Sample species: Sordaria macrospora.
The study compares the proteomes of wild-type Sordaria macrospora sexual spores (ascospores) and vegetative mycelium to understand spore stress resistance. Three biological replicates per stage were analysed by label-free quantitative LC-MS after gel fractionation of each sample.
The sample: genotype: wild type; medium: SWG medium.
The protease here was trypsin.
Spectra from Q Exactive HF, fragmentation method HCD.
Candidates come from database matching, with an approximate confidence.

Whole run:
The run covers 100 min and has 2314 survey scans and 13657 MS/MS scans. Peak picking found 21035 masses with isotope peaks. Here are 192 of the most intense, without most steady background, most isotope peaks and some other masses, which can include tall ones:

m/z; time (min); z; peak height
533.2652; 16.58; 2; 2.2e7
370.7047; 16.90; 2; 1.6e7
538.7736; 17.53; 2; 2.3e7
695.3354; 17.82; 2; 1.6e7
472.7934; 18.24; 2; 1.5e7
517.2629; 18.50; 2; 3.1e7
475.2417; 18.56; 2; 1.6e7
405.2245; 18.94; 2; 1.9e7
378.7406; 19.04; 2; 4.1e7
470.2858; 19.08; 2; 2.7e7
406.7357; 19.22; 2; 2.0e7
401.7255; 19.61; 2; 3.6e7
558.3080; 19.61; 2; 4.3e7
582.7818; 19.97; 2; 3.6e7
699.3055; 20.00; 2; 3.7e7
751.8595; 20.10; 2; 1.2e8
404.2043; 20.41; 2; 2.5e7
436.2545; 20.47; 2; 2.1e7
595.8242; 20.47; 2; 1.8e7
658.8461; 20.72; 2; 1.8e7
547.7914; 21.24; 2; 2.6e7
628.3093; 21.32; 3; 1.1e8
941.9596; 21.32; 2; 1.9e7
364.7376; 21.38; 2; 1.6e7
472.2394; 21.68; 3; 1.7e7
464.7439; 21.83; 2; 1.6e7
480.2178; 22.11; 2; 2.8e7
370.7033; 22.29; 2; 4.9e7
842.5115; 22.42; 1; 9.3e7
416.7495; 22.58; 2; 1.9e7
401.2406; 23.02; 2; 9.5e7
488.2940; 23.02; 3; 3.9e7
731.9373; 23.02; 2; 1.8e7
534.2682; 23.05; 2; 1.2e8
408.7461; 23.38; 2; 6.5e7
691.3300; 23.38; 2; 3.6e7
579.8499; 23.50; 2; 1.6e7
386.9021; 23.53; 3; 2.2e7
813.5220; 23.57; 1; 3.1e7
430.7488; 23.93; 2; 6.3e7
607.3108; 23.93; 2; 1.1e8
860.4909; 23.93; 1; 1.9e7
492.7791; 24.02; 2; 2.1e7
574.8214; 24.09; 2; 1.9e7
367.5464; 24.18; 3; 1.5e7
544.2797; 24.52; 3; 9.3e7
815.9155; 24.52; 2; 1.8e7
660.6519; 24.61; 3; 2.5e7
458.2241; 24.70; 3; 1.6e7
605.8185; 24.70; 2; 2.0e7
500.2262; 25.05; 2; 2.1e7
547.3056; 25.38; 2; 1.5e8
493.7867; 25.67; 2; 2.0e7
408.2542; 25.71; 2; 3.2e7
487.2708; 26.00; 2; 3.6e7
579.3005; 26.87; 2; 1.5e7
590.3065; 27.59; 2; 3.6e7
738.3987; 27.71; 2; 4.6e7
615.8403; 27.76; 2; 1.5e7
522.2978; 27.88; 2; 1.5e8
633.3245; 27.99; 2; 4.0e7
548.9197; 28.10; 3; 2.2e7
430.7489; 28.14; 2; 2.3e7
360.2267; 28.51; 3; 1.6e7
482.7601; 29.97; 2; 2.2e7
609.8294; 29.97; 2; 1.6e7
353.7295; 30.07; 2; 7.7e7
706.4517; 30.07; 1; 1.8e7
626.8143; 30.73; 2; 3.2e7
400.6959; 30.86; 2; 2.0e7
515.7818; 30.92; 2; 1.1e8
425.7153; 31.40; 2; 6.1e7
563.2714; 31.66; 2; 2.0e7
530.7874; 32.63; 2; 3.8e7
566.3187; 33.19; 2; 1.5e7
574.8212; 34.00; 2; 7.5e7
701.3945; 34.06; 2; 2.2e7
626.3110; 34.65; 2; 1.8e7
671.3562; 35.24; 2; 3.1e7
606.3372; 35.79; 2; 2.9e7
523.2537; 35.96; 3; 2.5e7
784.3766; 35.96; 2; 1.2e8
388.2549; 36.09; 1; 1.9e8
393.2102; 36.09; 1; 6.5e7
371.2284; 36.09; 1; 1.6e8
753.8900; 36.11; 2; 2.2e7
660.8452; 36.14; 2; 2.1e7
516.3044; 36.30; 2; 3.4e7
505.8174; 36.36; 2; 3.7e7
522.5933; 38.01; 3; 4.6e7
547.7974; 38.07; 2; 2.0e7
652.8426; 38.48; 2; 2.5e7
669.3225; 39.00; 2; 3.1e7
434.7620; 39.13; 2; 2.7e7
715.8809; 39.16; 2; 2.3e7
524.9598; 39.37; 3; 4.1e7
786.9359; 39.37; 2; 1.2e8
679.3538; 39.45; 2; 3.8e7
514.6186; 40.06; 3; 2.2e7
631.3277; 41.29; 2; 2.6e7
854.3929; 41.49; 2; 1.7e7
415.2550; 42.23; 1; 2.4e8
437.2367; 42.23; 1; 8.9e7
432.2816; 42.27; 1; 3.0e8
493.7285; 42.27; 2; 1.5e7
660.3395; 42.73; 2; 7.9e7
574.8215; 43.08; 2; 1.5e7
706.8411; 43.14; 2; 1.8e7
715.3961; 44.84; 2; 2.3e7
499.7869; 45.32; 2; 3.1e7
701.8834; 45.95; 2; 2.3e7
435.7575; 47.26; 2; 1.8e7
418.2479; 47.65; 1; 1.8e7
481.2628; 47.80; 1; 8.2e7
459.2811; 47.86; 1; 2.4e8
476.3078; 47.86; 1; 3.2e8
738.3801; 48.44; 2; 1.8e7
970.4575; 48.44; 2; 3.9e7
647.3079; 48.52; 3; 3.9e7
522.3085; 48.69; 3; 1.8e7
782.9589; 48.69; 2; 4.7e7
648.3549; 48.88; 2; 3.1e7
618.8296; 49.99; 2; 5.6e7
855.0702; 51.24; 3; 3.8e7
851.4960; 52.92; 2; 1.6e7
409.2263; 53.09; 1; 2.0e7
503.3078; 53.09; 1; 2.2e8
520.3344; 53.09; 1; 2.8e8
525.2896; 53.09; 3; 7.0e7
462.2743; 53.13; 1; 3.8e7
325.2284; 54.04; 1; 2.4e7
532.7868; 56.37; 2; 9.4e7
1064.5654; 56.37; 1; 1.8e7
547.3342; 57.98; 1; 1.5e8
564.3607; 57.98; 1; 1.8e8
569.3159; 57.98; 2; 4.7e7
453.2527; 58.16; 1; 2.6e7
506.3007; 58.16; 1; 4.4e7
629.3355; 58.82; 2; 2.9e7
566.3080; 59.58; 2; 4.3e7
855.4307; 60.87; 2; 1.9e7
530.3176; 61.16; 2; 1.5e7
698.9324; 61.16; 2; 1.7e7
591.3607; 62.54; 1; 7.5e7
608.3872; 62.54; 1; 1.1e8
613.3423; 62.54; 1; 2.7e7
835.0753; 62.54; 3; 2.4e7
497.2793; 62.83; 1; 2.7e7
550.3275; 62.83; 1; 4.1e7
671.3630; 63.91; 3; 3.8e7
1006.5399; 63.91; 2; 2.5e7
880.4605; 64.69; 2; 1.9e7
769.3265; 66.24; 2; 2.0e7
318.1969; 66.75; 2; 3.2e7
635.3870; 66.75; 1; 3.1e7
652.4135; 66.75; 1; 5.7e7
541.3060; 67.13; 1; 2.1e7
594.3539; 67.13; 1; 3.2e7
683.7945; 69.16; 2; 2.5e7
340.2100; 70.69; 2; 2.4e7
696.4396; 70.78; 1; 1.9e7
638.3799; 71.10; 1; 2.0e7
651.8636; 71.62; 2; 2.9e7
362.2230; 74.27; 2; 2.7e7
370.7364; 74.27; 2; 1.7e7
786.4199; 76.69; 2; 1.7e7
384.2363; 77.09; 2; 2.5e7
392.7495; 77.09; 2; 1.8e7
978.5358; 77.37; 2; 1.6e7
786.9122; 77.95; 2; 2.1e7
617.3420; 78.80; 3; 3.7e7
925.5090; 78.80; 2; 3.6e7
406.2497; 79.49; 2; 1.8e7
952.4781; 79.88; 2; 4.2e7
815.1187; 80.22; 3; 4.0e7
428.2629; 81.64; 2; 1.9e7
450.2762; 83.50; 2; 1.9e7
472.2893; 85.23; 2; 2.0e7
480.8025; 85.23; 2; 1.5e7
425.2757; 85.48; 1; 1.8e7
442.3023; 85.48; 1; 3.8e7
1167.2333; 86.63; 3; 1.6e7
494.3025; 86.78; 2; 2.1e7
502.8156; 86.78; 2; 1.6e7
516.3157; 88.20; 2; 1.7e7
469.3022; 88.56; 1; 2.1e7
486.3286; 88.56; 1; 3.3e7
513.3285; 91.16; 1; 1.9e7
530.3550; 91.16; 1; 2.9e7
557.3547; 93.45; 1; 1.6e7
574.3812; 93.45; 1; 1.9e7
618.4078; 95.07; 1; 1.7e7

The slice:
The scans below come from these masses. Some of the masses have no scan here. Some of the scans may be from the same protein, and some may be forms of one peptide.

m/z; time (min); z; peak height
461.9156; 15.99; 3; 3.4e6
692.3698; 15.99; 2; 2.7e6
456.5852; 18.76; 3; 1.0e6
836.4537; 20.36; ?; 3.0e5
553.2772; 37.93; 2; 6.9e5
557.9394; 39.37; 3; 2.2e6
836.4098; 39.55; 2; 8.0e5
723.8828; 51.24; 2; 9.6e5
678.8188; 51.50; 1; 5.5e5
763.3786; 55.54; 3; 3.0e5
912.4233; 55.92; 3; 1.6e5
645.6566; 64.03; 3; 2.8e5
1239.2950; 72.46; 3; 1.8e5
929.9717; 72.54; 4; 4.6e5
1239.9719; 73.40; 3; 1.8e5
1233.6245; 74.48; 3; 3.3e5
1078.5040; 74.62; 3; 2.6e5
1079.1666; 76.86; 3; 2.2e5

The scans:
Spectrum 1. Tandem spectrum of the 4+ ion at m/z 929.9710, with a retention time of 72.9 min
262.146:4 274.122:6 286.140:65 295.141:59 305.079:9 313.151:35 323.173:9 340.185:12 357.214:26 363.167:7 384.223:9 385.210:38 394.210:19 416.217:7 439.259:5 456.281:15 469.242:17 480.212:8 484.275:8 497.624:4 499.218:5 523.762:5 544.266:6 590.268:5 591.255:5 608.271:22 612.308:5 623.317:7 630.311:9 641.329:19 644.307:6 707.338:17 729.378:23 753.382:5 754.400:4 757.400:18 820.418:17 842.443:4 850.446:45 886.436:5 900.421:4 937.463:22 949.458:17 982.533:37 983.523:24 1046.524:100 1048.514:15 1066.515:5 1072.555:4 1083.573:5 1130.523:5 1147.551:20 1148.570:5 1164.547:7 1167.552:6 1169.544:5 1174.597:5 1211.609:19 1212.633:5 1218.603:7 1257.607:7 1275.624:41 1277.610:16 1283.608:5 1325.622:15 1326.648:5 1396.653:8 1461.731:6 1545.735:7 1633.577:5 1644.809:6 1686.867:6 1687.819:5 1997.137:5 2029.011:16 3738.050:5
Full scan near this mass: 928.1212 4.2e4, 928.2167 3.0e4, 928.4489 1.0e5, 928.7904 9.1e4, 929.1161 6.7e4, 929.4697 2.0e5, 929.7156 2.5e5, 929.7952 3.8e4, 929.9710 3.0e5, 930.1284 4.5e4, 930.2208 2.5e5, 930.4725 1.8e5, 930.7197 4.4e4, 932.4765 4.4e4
Possible peptides:
#1 GLDVVC[Carbamidomethyl]IEATEIKEDGSIVPGASVGATPELVQM[Oxidation]ADK picked at isotope +2 (0.90)
From: Acetyl-CoA hydrolase (SMACR_09176, A0A8S8ZFY2)
Assignments:
480.212 y4
608.271 y5 +Q
707.338 y6 +V
820.418 y7 +L
949.458 y8 +E
1046.524 y9 +P
523.762 y9++
1147.551 y10 +T
1218.603 y11 +A
1275.624 y12 +G
1461.731 y14 +SV
286.140 b3 +GLD
385.210 b4 +V
484.275 b5 +V
644.307 b6 +C[Carbamidomethyl]
757.400 b7 +I
886.436 b8 +E
2029.011 b19
416.217 y4-CH4SO
590.268 y5-H2O
591.255 y5-NH3
1083.573 y10-CH4SO
1130.523 y10-NH3
1257.607 y12-H2O
1169.544 b11-H2O
900.421 b17-NH3++
1211.609 b24-H2O++
1326.648 b27-NH3++
357.214 a4
456.281 a5
274.122 internal C[Carbamidomethyl]I
313.151 internal PGAS
340.185 internal PEL
439.259 internal PELV
469.242 internal PGASVG

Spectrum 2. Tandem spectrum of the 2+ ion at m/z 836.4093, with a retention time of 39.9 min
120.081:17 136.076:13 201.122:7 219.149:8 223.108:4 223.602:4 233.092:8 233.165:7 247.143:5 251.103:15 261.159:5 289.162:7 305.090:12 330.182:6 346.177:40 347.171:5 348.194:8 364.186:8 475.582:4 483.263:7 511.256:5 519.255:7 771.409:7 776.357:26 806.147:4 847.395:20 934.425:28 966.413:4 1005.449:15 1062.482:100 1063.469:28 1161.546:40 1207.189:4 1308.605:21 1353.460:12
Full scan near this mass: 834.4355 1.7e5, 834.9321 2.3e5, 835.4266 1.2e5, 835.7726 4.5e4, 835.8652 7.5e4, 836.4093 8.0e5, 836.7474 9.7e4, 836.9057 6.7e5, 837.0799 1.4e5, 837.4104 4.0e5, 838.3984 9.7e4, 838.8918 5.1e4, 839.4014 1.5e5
Possible peptides:
#1 YSLFVGASAGAETENR (0.99)
From: Acetyl-CoA hydrolase (SMACR_09176, A0A8S8ZFY2)
Assignments:
289.162 y2 +NR
519.255 y4 +TE
776.357 y7 +GAE
847.395 y8 +A
934.425 y9 +S
1005.449 y10 +A
1062.482 y11 +G
1161.546 y12 +V
1308.605 y13 +F
251.103 b2 +YS
364.186 b3 +L
511.256 b4 +F
233.092 b2-H2O
346.177 b3-H2O
223.108 a2
483.263 a4
201.122 internal SL
219.149 internal FV-CO
233.165 internal LF-CO
247.143 internal FV
261.159 internal LF
330.182 internal SLF-H2O
348.194 internal SLF
120.081 Imm-F
136.076 Imm-Y

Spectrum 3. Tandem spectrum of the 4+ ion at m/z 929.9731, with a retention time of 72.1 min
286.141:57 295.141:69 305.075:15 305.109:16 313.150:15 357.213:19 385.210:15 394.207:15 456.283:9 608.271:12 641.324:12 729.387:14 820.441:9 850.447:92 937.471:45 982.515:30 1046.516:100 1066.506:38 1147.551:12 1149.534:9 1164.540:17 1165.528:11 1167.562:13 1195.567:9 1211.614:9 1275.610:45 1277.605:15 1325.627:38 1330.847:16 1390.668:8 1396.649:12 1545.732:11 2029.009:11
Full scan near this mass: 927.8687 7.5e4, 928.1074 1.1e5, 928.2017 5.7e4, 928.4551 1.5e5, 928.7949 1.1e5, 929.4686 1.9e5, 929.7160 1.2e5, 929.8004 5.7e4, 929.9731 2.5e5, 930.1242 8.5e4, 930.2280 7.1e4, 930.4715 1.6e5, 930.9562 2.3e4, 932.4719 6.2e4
Possible peptides:
#1 GLDVVC[Carbamidomethyl]IEATEIKEDGSIVPGASVGATPELVQM[Oxidation]ADK picked at isotope +2 (0.60)
From: Acetyl-CoA hydrolase (SMACR_09176, A0A8S8ZFY2), if the peptide is right
Assignments:
608.271 y5
1046.516 y9
1147.551 y10 +T
1275.610 y12 +GA
286.141 b3 +GLD
385.210 b4 +V
2029.009 b19
982.515 y9-CH4SO
1211.614 b24-H2O++
357.213 a4
313.150 internal PGAS

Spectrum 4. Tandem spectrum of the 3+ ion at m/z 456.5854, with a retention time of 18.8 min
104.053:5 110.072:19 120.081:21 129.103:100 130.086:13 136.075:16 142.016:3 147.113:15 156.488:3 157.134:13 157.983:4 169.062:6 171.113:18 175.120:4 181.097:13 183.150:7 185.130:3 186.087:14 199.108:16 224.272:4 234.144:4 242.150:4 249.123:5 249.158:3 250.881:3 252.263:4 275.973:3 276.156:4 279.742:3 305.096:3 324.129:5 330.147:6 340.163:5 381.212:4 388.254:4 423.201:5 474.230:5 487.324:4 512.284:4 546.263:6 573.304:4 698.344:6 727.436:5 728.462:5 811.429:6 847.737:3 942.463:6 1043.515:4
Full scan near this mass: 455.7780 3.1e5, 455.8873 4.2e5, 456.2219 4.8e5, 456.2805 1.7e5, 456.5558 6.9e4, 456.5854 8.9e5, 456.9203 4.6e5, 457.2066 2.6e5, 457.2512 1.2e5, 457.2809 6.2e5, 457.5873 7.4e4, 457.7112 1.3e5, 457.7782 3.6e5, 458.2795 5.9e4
Possible peptides:
#1 KVPTMLADHVEK (0.99)
From: Acetyl-CoA hydrolase (SMACR_09176, A0A8S8ZFY2)
Assignments:
147.113 y1 +K
276.156 y2 +E
512.284 y4 +HV
698.344 y6 +AD
811.429 y7 +L
942.463 y8 +M
1043.515 y9 +T
129.103 y1-H2O
130.086 y1-NH3
104.053 Imm-M
110.072 Imm-H

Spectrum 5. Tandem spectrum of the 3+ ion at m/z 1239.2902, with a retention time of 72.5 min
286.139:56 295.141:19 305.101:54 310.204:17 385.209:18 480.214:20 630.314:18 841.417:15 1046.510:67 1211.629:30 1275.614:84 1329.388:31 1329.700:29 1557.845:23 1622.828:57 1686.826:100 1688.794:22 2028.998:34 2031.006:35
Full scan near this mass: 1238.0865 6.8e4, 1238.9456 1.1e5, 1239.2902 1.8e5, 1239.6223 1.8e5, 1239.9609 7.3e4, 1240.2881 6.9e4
Possible peptides:
#1 GLDVVC[Carbamidomethyl]IEATEIKEDGSIVPGASVGATPELVQM[Oxidation]ADK picked at isotope +1 (0.60)
From: Acetyl-CoA hydrolase (SMACR_09176, A0A8S8ZFY2), if the peptide is right
Assignments:
480.214 y4
1046.510 y9
1275.614 y12 +GAT
1686.826 y17
286.139 b3 +GLD
385.209 b4 +V
2028.998 b19
1622.828 y17-CH4SO

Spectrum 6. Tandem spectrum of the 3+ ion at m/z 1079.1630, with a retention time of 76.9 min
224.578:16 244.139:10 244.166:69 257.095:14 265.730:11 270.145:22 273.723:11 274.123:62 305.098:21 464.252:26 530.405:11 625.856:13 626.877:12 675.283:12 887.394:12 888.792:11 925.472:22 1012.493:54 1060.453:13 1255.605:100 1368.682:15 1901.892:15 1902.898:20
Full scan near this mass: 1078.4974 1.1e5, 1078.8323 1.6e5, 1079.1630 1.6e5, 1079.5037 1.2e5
Possible peptides:
#1 LC[Carbamidomethyl]SAEDMLQHFPN[Deamidated]GTYIGWSGFTGVGYPK picked at isotope +2 (0.90)
From: Acetyl-CoA hydrolase (SMACR_09176, A0A8S8ZFY2)
Assignments:
244.166 y2 +PK
464.252 y4 +GY
925.472 y9
1012.493 y10 +S
1255.605 y12 +GW
1368.682 y13 +I
1901.892 y18
274.123 b2 +LC[Carbamidomethyl]
1902.898 y18 isotope

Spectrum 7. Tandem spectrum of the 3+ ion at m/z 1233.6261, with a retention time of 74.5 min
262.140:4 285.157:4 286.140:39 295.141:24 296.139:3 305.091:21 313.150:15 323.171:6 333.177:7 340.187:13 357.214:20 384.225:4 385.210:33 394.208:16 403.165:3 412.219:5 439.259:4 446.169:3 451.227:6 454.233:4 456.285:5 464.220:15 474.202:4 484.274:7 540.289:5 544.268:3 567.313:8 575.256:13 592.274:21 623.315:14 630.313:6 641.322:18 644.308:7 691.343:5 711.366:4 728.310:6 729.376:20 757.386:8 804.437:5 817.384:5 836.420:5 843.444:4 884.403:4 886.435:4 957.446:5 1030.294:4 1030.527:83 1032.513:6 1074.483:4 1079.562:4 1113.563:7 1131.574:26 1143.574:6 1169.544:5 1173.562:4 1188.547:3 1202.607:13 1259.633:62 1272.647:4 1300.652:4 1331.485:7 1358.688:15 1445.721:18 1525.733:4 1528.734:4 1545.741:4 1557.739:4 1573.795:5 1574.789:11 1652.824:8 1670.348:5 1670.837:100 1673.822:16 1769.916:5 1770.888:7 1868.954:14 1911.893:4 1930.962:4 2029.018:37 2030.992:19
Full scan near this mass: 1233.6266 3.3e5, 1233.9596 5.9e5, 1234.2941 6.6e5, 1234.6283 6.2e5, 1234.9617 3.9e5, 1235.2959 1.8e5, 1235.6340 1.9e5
Possible peptides:
#1 GLDVVC[Carbamidomethyl]IEATEIKEDGSIVPGASVGATPELVQMADK (0.99)
From: Acetyl-CoA hydrolase (SMACR_09176, A0A8S8ZFY2)
Assignments:
262.140 y2 +DK
333.177 y3 +A
464.220 y4 +M
592.274 y5 +Q
691.343 y6 +V
804.437 y7 +L
1030.527 y9 +PE
1131.574 y10 +T
1202.607 y11 +A
1259.633 y12 +G
630.313 y12++
1358.688 y13 +V
1445.721 y14 +S
1573.795 y16 +GA
1670.837 y17 +P
1769.916 y18 +V
286.140 b3 +GLD
385.210 b4 +V
484.274 b5 +V
644.308 b6 +C[Carbamidomethyl]
757.386 b7 +I
886.435 b8 +E
1300.652 b12
2029.018 b19
575.256 y5-NH3
394.208 y7-NH3++
1113.563 y10-H2O
1652.824 y17-H2O
1169.544 b11-H2O
357.214 a4
456.285 a5
1272.647 a12
313.150 internal PGAS
340.187 internal PEL
403.165 internal C[Carbamidomethyl]IE
412.219 internal PGASV
439.259 internal PELV
446.169 internal QMAD
474.202 internal DVVC[Carbamidomethyl]
567.313 internal PELVQ

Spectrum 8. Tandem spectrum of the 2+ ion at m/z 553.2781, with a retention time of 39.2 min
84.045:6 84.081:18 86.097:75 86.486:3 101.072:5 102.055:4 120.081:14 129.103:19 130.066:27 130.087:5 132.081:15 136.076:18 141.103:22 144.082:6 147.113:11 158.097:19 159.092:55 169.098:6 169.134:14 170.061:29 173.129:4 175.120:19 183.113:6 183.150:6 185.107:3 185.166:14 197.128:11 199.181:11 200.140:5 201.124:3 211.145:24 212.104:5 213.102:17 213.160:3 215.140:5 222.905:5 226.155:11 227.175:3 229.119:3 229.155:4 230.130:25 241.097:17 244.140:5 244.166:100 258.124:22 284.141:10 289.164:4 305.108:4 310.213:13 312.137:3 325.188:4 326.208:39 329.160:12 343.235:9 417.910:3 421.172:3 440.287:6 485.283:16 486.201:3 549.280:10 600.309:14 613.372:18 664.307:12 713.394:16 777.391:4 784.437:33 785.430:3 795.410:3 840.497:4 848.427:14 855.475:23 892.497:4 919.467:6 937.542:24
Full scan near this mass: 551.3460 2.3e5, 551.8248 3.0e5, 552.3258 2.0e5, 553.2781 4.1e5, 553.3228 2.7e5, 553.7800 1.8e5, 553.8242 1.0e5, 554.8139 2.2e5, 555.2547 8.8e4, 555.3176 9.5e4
Possible peptides:
#1 WAALDM[Oxidation]INR (0.99)
From: Acetyl-CoA hydrolase (SMACR_09176, A0A8S8ZFY2)
Assignments:
175.120 y1 +R
289.164 y2 +N
549.280 y4 +M[Oxidation]I
664.307 y5 +D
777.391 y6 +L
848.427 y7 +A
919.467 y8 +A
258.124 b2 +WA
329.160 b3 +A
485.283 y4-CH4SO
600.309 y5-CH4SO
713.394 y6-CH4SO
230.130 a2
86.097 Imm-L/I
159.092 Imm-W

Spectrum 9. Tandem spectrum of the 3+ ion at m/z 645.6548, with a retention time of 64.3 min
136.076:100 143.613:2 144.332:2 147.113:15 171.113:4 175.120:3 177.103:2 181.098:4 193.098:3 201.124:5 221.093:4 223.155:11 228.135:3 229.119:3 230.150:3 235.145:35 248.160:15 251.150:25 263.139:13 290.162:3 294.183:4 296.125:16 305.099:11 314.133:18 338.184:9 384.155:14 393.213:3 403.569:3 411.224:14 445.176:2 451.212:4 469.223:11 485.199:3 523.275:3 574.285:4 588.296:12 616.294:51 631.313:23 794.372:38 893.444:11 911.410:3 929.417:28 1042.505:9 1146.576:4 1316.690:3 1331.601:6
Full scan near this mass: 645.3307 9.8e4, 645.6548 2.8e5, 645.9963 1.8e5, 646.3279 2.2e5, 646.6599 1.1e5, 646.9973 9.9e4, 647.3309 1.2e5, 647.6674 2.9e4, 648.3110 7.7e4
Possible peptides:
#1 HLSMFPTDLVYGYYTK (0.99)
From: Acetyl-CoA hydrolase (SMACR_09176, A0A8S8ZFY2)
Assignments:
147.113 y1 +K
248.160 y2 +T
411.224 y3 +Y
574.285 y4 +Y
631.313 y5 +G
794.372 y6 +Y
893.444 y7 +V
251.150 b2 +HL
338.184 b3 +S
469.223 b4 +M
616.294 b5 +F
929.417 b8 +PTD
1042.505 b9 +L
230.150 y2-H2O
393.213 y3-H2O
451.212 b4-H2O
911.410 b8-H2O
223.155 a2
588.296 a5
193.098 internal YG-CO
201.124 internal LS
221.093 internal YG
229.119 internal DL
235.145 internal VY-CO
263.139 internal VY
296.125 internal PTD-H2O
314.133 internal PTD
384.155 internal YGY
136.076 Imm-Y

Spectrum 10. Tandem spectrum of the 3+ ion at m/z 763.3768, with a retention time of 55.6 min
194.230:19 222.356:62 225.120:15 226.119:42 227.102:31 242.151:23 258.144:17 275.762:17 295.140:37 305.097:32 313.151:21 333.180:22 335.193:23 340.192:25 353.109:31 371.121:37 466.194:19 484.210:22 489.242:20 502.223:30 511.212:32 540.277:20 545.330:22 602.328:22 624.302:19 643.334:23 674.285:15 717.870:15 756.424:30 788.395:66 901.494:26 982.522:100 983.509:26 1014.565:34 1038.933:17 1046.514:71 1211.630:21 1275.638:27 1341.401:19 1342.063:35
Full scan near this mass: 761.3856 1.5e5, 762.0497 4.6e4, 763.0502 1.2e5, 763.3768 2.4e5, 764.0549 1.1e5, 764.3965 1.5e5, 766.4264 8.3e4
Possible peptides:
#1 EDGSIVPGASVGATPELVQM[Oxidation]ADK picked at isotope +1 (0.60)
From: Acetyl-CoA hydrolase (SMACR_09176, A0A8S8ZFY2), if the peptide is right
Assignments:
333.180 y3 +ADK
1046.514 y9
1275.638 y12 +GAT
502.223 b5
756.424 y7-CH4SO
982.522 y9-CH4SO
1211.630 y12-CH4SO
371.121 b4-H2O
484.210 b5-H2O

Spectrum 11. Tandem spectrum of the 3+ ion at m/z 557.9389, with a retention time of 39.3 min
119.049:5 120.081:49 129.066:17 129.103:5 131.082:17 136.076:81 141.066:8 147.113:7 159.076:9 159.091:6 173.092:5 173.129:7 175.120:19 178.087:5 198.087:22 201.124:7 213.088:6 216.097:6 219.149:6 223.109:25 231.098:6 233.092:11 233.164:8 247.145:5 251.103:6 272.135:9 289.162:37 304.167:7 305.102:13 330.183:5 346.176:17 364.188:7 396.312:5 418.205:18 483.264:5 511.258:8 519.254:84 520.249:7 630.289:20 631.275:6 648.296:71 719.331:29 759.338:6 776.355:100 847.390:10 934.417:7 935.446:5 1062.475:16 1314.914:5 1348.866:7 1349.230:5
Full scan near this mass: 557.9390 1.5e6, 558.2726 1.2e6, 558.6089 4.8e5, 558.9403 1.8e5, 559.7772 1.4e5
Same neutral mass as scan 2, at another charge. Shared peaks include that scan's b3, b4, y2, y4, y7, y8, y9 and y11.
Possible peptides:
#1 YSLFVGASAGAETENR (0.99)
From: Acetyl-CoA hydrolase (SMACR_09176, A0A8S8ZFY2)
Assignments:
175.120 y1 +R
289.162 y2 +N
418.205 y3 +E
519.254 y4 +T
648.296 y5 +E
719.331 y6 +A
776.355 y7 +G
847.390 y8 +A
934.417 y9 +S
1062.475 y11 +GA
251.103 b2 +YS
364.188 b3 +L
511.258 b4 +F
272.135 y2-NH3
630.289 y5-H2O
631.275 y5-NH3
233.092 b2-H2O
346.176 b3-H2O
223.109 a2
483.264 a4
129.066 internal GA
131.082 internal AS-CO
141.066 internal AS-H2O
159.076 internal AS
173.129 internal SL-CO
198.087 internal GAS-H2O
201.124 internal SL
213.088 internal ET-H2O
216.097 internal GAS
219.149 internal FV-CO
231.098 internal ET
247.145 internal FV
304.167 internal FVG
120.081 Imm-F
136.076 Imm-Y

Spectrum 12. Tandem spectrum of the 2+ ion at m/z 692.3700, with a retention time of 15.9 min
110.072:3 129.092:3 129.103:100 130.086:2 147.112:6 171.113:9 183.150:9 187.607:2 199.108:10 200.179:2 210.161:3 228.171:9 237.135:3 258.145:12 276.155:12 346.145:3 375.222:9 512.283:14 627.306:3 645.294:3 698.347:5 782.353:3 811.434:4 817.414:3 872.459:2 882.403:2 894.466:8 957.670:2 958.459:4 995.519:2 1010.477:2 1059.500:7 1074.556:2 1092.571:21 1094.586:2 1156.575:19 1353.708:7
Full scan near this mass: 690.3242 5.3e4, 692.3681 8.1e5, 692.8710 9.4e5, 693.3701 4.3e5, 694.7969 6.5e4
Against scan 4, the neutral mass is about 15.99 Da heavier. Shared peaks include scan 4's y1, y2, y4, y6 and y7. Shifted by that mass: scan 4's y8 to 958.459, y9 to 1059.500.
Possible peptides:
#1 KVPTM[Oxidation]LADHVEK (0.99)
From: Acetyl-CoA hydrolase (SMACR_09176, A0A8S8ZFY2)
Assignments:
147.112 y1 +K
276.155 y2 +E
375.222 y3 +V
512.283 y4 +H
627.306 y5 +D
698.347 y6 +A
811.434 y7 +L
958.459 y8 +M[Oxidation]
1059.500 y9 +T
1156.575 y10 +P
228.171 b2 +KV
872.459 b8
129.103 y1-H2O
130.086 y1-NH3
258.145 y2-H2O
894.466 y8-CH4SO
995.519 y9-CH4SO
1092.571 y10-CH4SO
210.161 b2-H2O
200.179 a2
346.145 internal PTM[Oxidation]
645.294 internal PTM[Oxidation]LAD
110.072 Imm-H

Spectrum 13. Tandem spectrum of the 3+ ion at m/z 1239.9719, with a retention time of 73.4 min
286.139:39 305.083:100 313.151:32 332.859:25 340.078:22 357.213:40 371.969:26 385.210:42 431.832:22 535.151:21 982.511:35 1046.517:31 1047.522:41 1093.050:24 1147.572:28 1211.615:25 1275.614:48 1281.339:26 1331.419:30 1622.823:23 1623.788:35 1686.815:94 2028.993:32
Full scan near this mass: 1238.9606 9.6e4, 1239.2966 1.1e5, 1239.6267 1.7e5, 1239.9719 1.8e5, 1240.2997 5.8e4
Possible peptides:
#1 GLDVVC[Carbamidomethyl]IEATEIKEDGSIVPGASVGATPELVQM[Oxidation]ADK picked at isotope +3 (0.60)
From: Acetyl-CoA hydrolase (SMACR_09176, A0A8S8ZFY2), if the peptide is right
Assignments:
1046.517 y9
1147.572 y10 +T
1275.614 y12 +GA
1686.815 y17
286.139 b3 +GLD
385.210 b4 +V
2028.993 b19
1211.615 b24-H2O++
357.213 a4
313.151 internal PGAS
1047.522 y9 isotope

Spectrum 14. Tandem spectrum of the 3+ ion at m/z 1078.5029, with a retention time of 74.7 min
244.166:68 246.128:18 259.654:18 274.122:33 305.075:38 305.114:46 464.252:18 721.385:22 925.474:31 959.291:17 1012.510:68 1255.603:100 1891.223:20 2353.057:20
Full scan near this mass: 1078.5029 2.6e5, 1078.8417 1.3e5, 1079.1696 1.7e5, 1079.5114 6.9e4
Possible peptides:
#1 LC[Carbamidomethyl]SAEDMLQHFPN[Deamidated]GTYIGWSGFTGVGYPK (0.45)
#2 LC[Carbamidomethyl]SAEDMLQHFPNGTYIGWSGFTGVGYPK picked at isotope +1 (0.40)
From: Acetyl-CoA hydrolase (SMACR_09176, A0A8S8ZFY2)
Assignments, assuming the first:
244.166 y2 +PK
464.252 y4 +GY
721.385 y7 +TGV
925.474 y9 +GF
1012.510 y10 +S
1255.603 y12 +GW
274.122 b2 +LC[Carbamidomethyl]
246.128 a2

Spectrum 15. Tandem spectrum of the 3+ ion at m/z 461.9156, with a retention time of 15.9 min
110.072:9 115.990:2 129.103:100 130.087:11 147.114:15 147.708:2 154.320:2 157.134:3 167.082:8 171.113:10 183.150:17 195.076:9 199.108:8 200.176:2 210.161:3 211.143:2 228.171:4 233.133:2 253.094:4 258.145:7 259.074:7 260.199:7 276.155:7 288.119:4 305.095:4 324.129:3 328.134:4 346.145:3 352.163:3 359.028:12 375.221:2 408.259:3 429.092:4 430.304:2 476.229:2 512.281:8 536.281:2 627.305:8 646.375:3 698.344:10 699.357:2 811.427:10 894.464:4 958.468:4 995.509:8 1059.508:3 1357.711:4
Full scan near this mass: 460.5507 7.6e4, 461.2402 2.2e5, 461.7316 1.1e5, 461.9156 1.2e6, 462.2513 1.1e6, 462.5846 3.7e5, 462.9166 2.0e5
The same neutral mass as scan 12, at another charge and at about the same time. Shared peaks include that scan's y2, y3, y4, y5, y6, y7, y8 and y9.
Possible peptides:
#1 KVPTM[Oxidation]LADHVEK (0.99)
From: Acetyl-CoA hydrolase (SMACR_09176, A0A8S8ZFY2)
Assignments:
147.114 y1 +K
276.155 y2 +E
375.221 y3 +V
512.281 y4 +H
627.305 y5 +D
698.344 y6 +A
811.427 y7 +L
958.468 y8 +M[Oxidation]
1059.508 y9 +T
228.171 b2 +KV
129.103 y1-H2O
130.087 y1-NH3
258.145 y2-H2O
894.464 y8-CH4SO
995.509 y9-CH4SO
210.161 b2-H2O
211.143 b2-NH3
408.259 b4-H2O
200.176 a2
324.129 internal ADH
328.134 internal PTM[Oxidation]-H2O
346.145 internal PTM[Oxidation]
352.163 internal DHV
110.072 Imm-H

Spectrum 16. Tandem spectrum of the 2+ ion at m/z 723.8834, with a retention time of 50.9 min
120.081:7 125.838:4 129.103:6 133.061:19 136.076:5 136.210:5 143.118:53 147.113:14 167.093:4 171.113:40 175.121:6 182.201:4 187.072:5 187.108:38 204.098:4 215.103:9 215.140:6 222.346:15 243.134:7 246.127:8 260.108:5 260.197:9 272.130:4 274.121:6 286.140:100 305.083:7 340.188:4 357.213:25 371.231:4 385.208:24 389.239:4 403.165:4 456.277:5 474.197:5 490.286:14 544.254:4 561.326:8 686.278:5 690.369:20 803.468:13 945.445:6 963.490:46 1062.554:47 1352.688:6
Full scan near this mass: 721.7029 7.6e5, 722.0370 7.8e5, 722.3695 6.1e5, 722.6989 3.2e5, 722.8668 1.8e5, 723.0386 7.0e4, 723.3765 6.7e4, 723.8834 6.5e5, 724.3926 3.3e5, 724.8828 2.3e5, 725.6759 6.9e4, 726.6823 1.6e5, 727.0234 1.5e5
Possible peptides:
#1 GLDVVC[Carbamidomethyl]IEATEIK (0.99)
From: Acetyl-CoA hydrolase (SMACR_09176, A0A8S8ZFY2)
Assignments:
147.113 y1 +K
260.197 y2 +I
389.239 y3 +E
490.286 y4 +T
561.326 y5 +A
690.369 y6 +E
963.490 y8 +C[Carbamidomethyl]I
1062.554 y9 +V
171.113 b2 +GL
286.140 b3 +D
385.208 b4 +V
129.103 y1-H2O
371.231 y3-H2O
143.118 a2
357.213 a4
187.108 internal DV-CO
215.103 internal DV
215.140 internal IE-CO
243.134 internal IE
246.127 internal C[Carbamidomethyl]I-CO
260.108 internal VC[Carbamidomethyl]
274.121 internal C[Carbamidomethyl]I
403.165 internal C[Carbamidomethyl]IE

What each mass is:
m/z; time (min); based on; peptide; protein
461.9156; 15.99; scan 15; KVPTM[Oxidation]LADHVEK; Acetyl-CoA hydrolase (A0A8S8ZFY2)
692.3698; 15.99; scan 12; KVPTM[Oxidation]LADHVEK; Acetyl-CoA hydrolase (A0A8S8ZFY2)
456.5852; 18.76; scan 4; KVPTMLADHVEK; Acetyl-CoA hydrolase (A0A8S8ZFY2)
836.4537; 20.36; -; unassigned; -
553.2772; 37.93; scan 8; WAALDM[Oxidation]INR; Acetyl-CoA hydrolase (A0A8S8ZFY2)
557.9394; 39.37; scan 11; YSLFVGASAGAETENR; Acetyl-CoA hydrolase (A0A8S8ZFY2)
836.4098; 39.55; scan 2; YSLFVGASAGAETENR; Acetyl-CoA hydrolase (A0A8S8ZFY2)
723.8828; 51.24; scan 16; GLDVVC[Carbamidomethyl]IEATEIK; Acetyl-CoA hydrolase (A0A8S8ZFY2)
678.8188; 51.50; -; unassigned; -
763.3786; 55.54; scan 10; EDGSIVPGASVGATPELVQM[Oxidation]ADK picked at isotope +1 (uncertain); Acetyl-CoA hydrolase (A0A8S8ZFY2), if the peptide is right
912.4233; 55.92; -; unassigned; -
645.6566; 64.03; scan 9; HLSMFPTDLVYGYYTK; Acetyl-CoA hydrolase (A0A8S8ZFY2)
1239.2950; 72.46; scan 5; GLDVVC[Carbamidomethyl]IEATEIKEDGSIVPGASVGATPELVQM[Oxidation]ADK picked at isotope +1 (uncertain); Acetyl-CoA hydrolase (A0A8S8ZFY2), if the peptide is right
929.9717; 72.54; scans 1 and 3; GLDVVC[Carbamidomethyl]IEATEIKEDGSIVPGASVGATPELVQM[Oxidation]ADK picked at isotope +2; Acetyl-CoA hydrolase (A0A8S8ZFY2)
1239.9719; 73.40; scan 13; GLDVVC[Carbamidomethyl]IEATEIKEDGSIVPGASVGATPELVQM[Oxidation]ADK picked at isotope +3 (uncertain); Acetyl-CoA hydrolase (A0A8S8ZFY2), if the peptide is right
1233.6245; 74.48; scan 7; GLDVVC[Carbamidomethyl]IEATEIKEDGSIVPGASVGATPELVQMADK; Acetyl-CoA hydrolase (A0A8S8ZFY2)
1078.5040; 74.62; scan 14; LC[Carbamidomethyl]SAEDMLQHFPN[Deamidated]GTYIGWSGFTGVGYPK (uncertain); Acetyl-CoA hydrolase (A0A8S8ZFY2)
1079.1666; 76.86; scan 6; LC[Carbamidomethyl]SAEDMLQHFPN[Deamidated]GTYIGWSGFTGVGYPK picked at isotope +2; Acetyl-CoA hydrolase (A0A8S8ZFY2)

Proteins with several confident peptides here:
- Scans 1, 2, 4, 6, 7, 8, 9, 11, 12, 14, 15 and 16: 7 peptides of Acetyl-CoA hydrolase (SMACR_09176, A0A8S8ZFY2). These scans cover residues 23-63, 72-96, 121-136 and 143-178 of its 526 residues. Scans 3, 5, 10 and 13 may belong here too.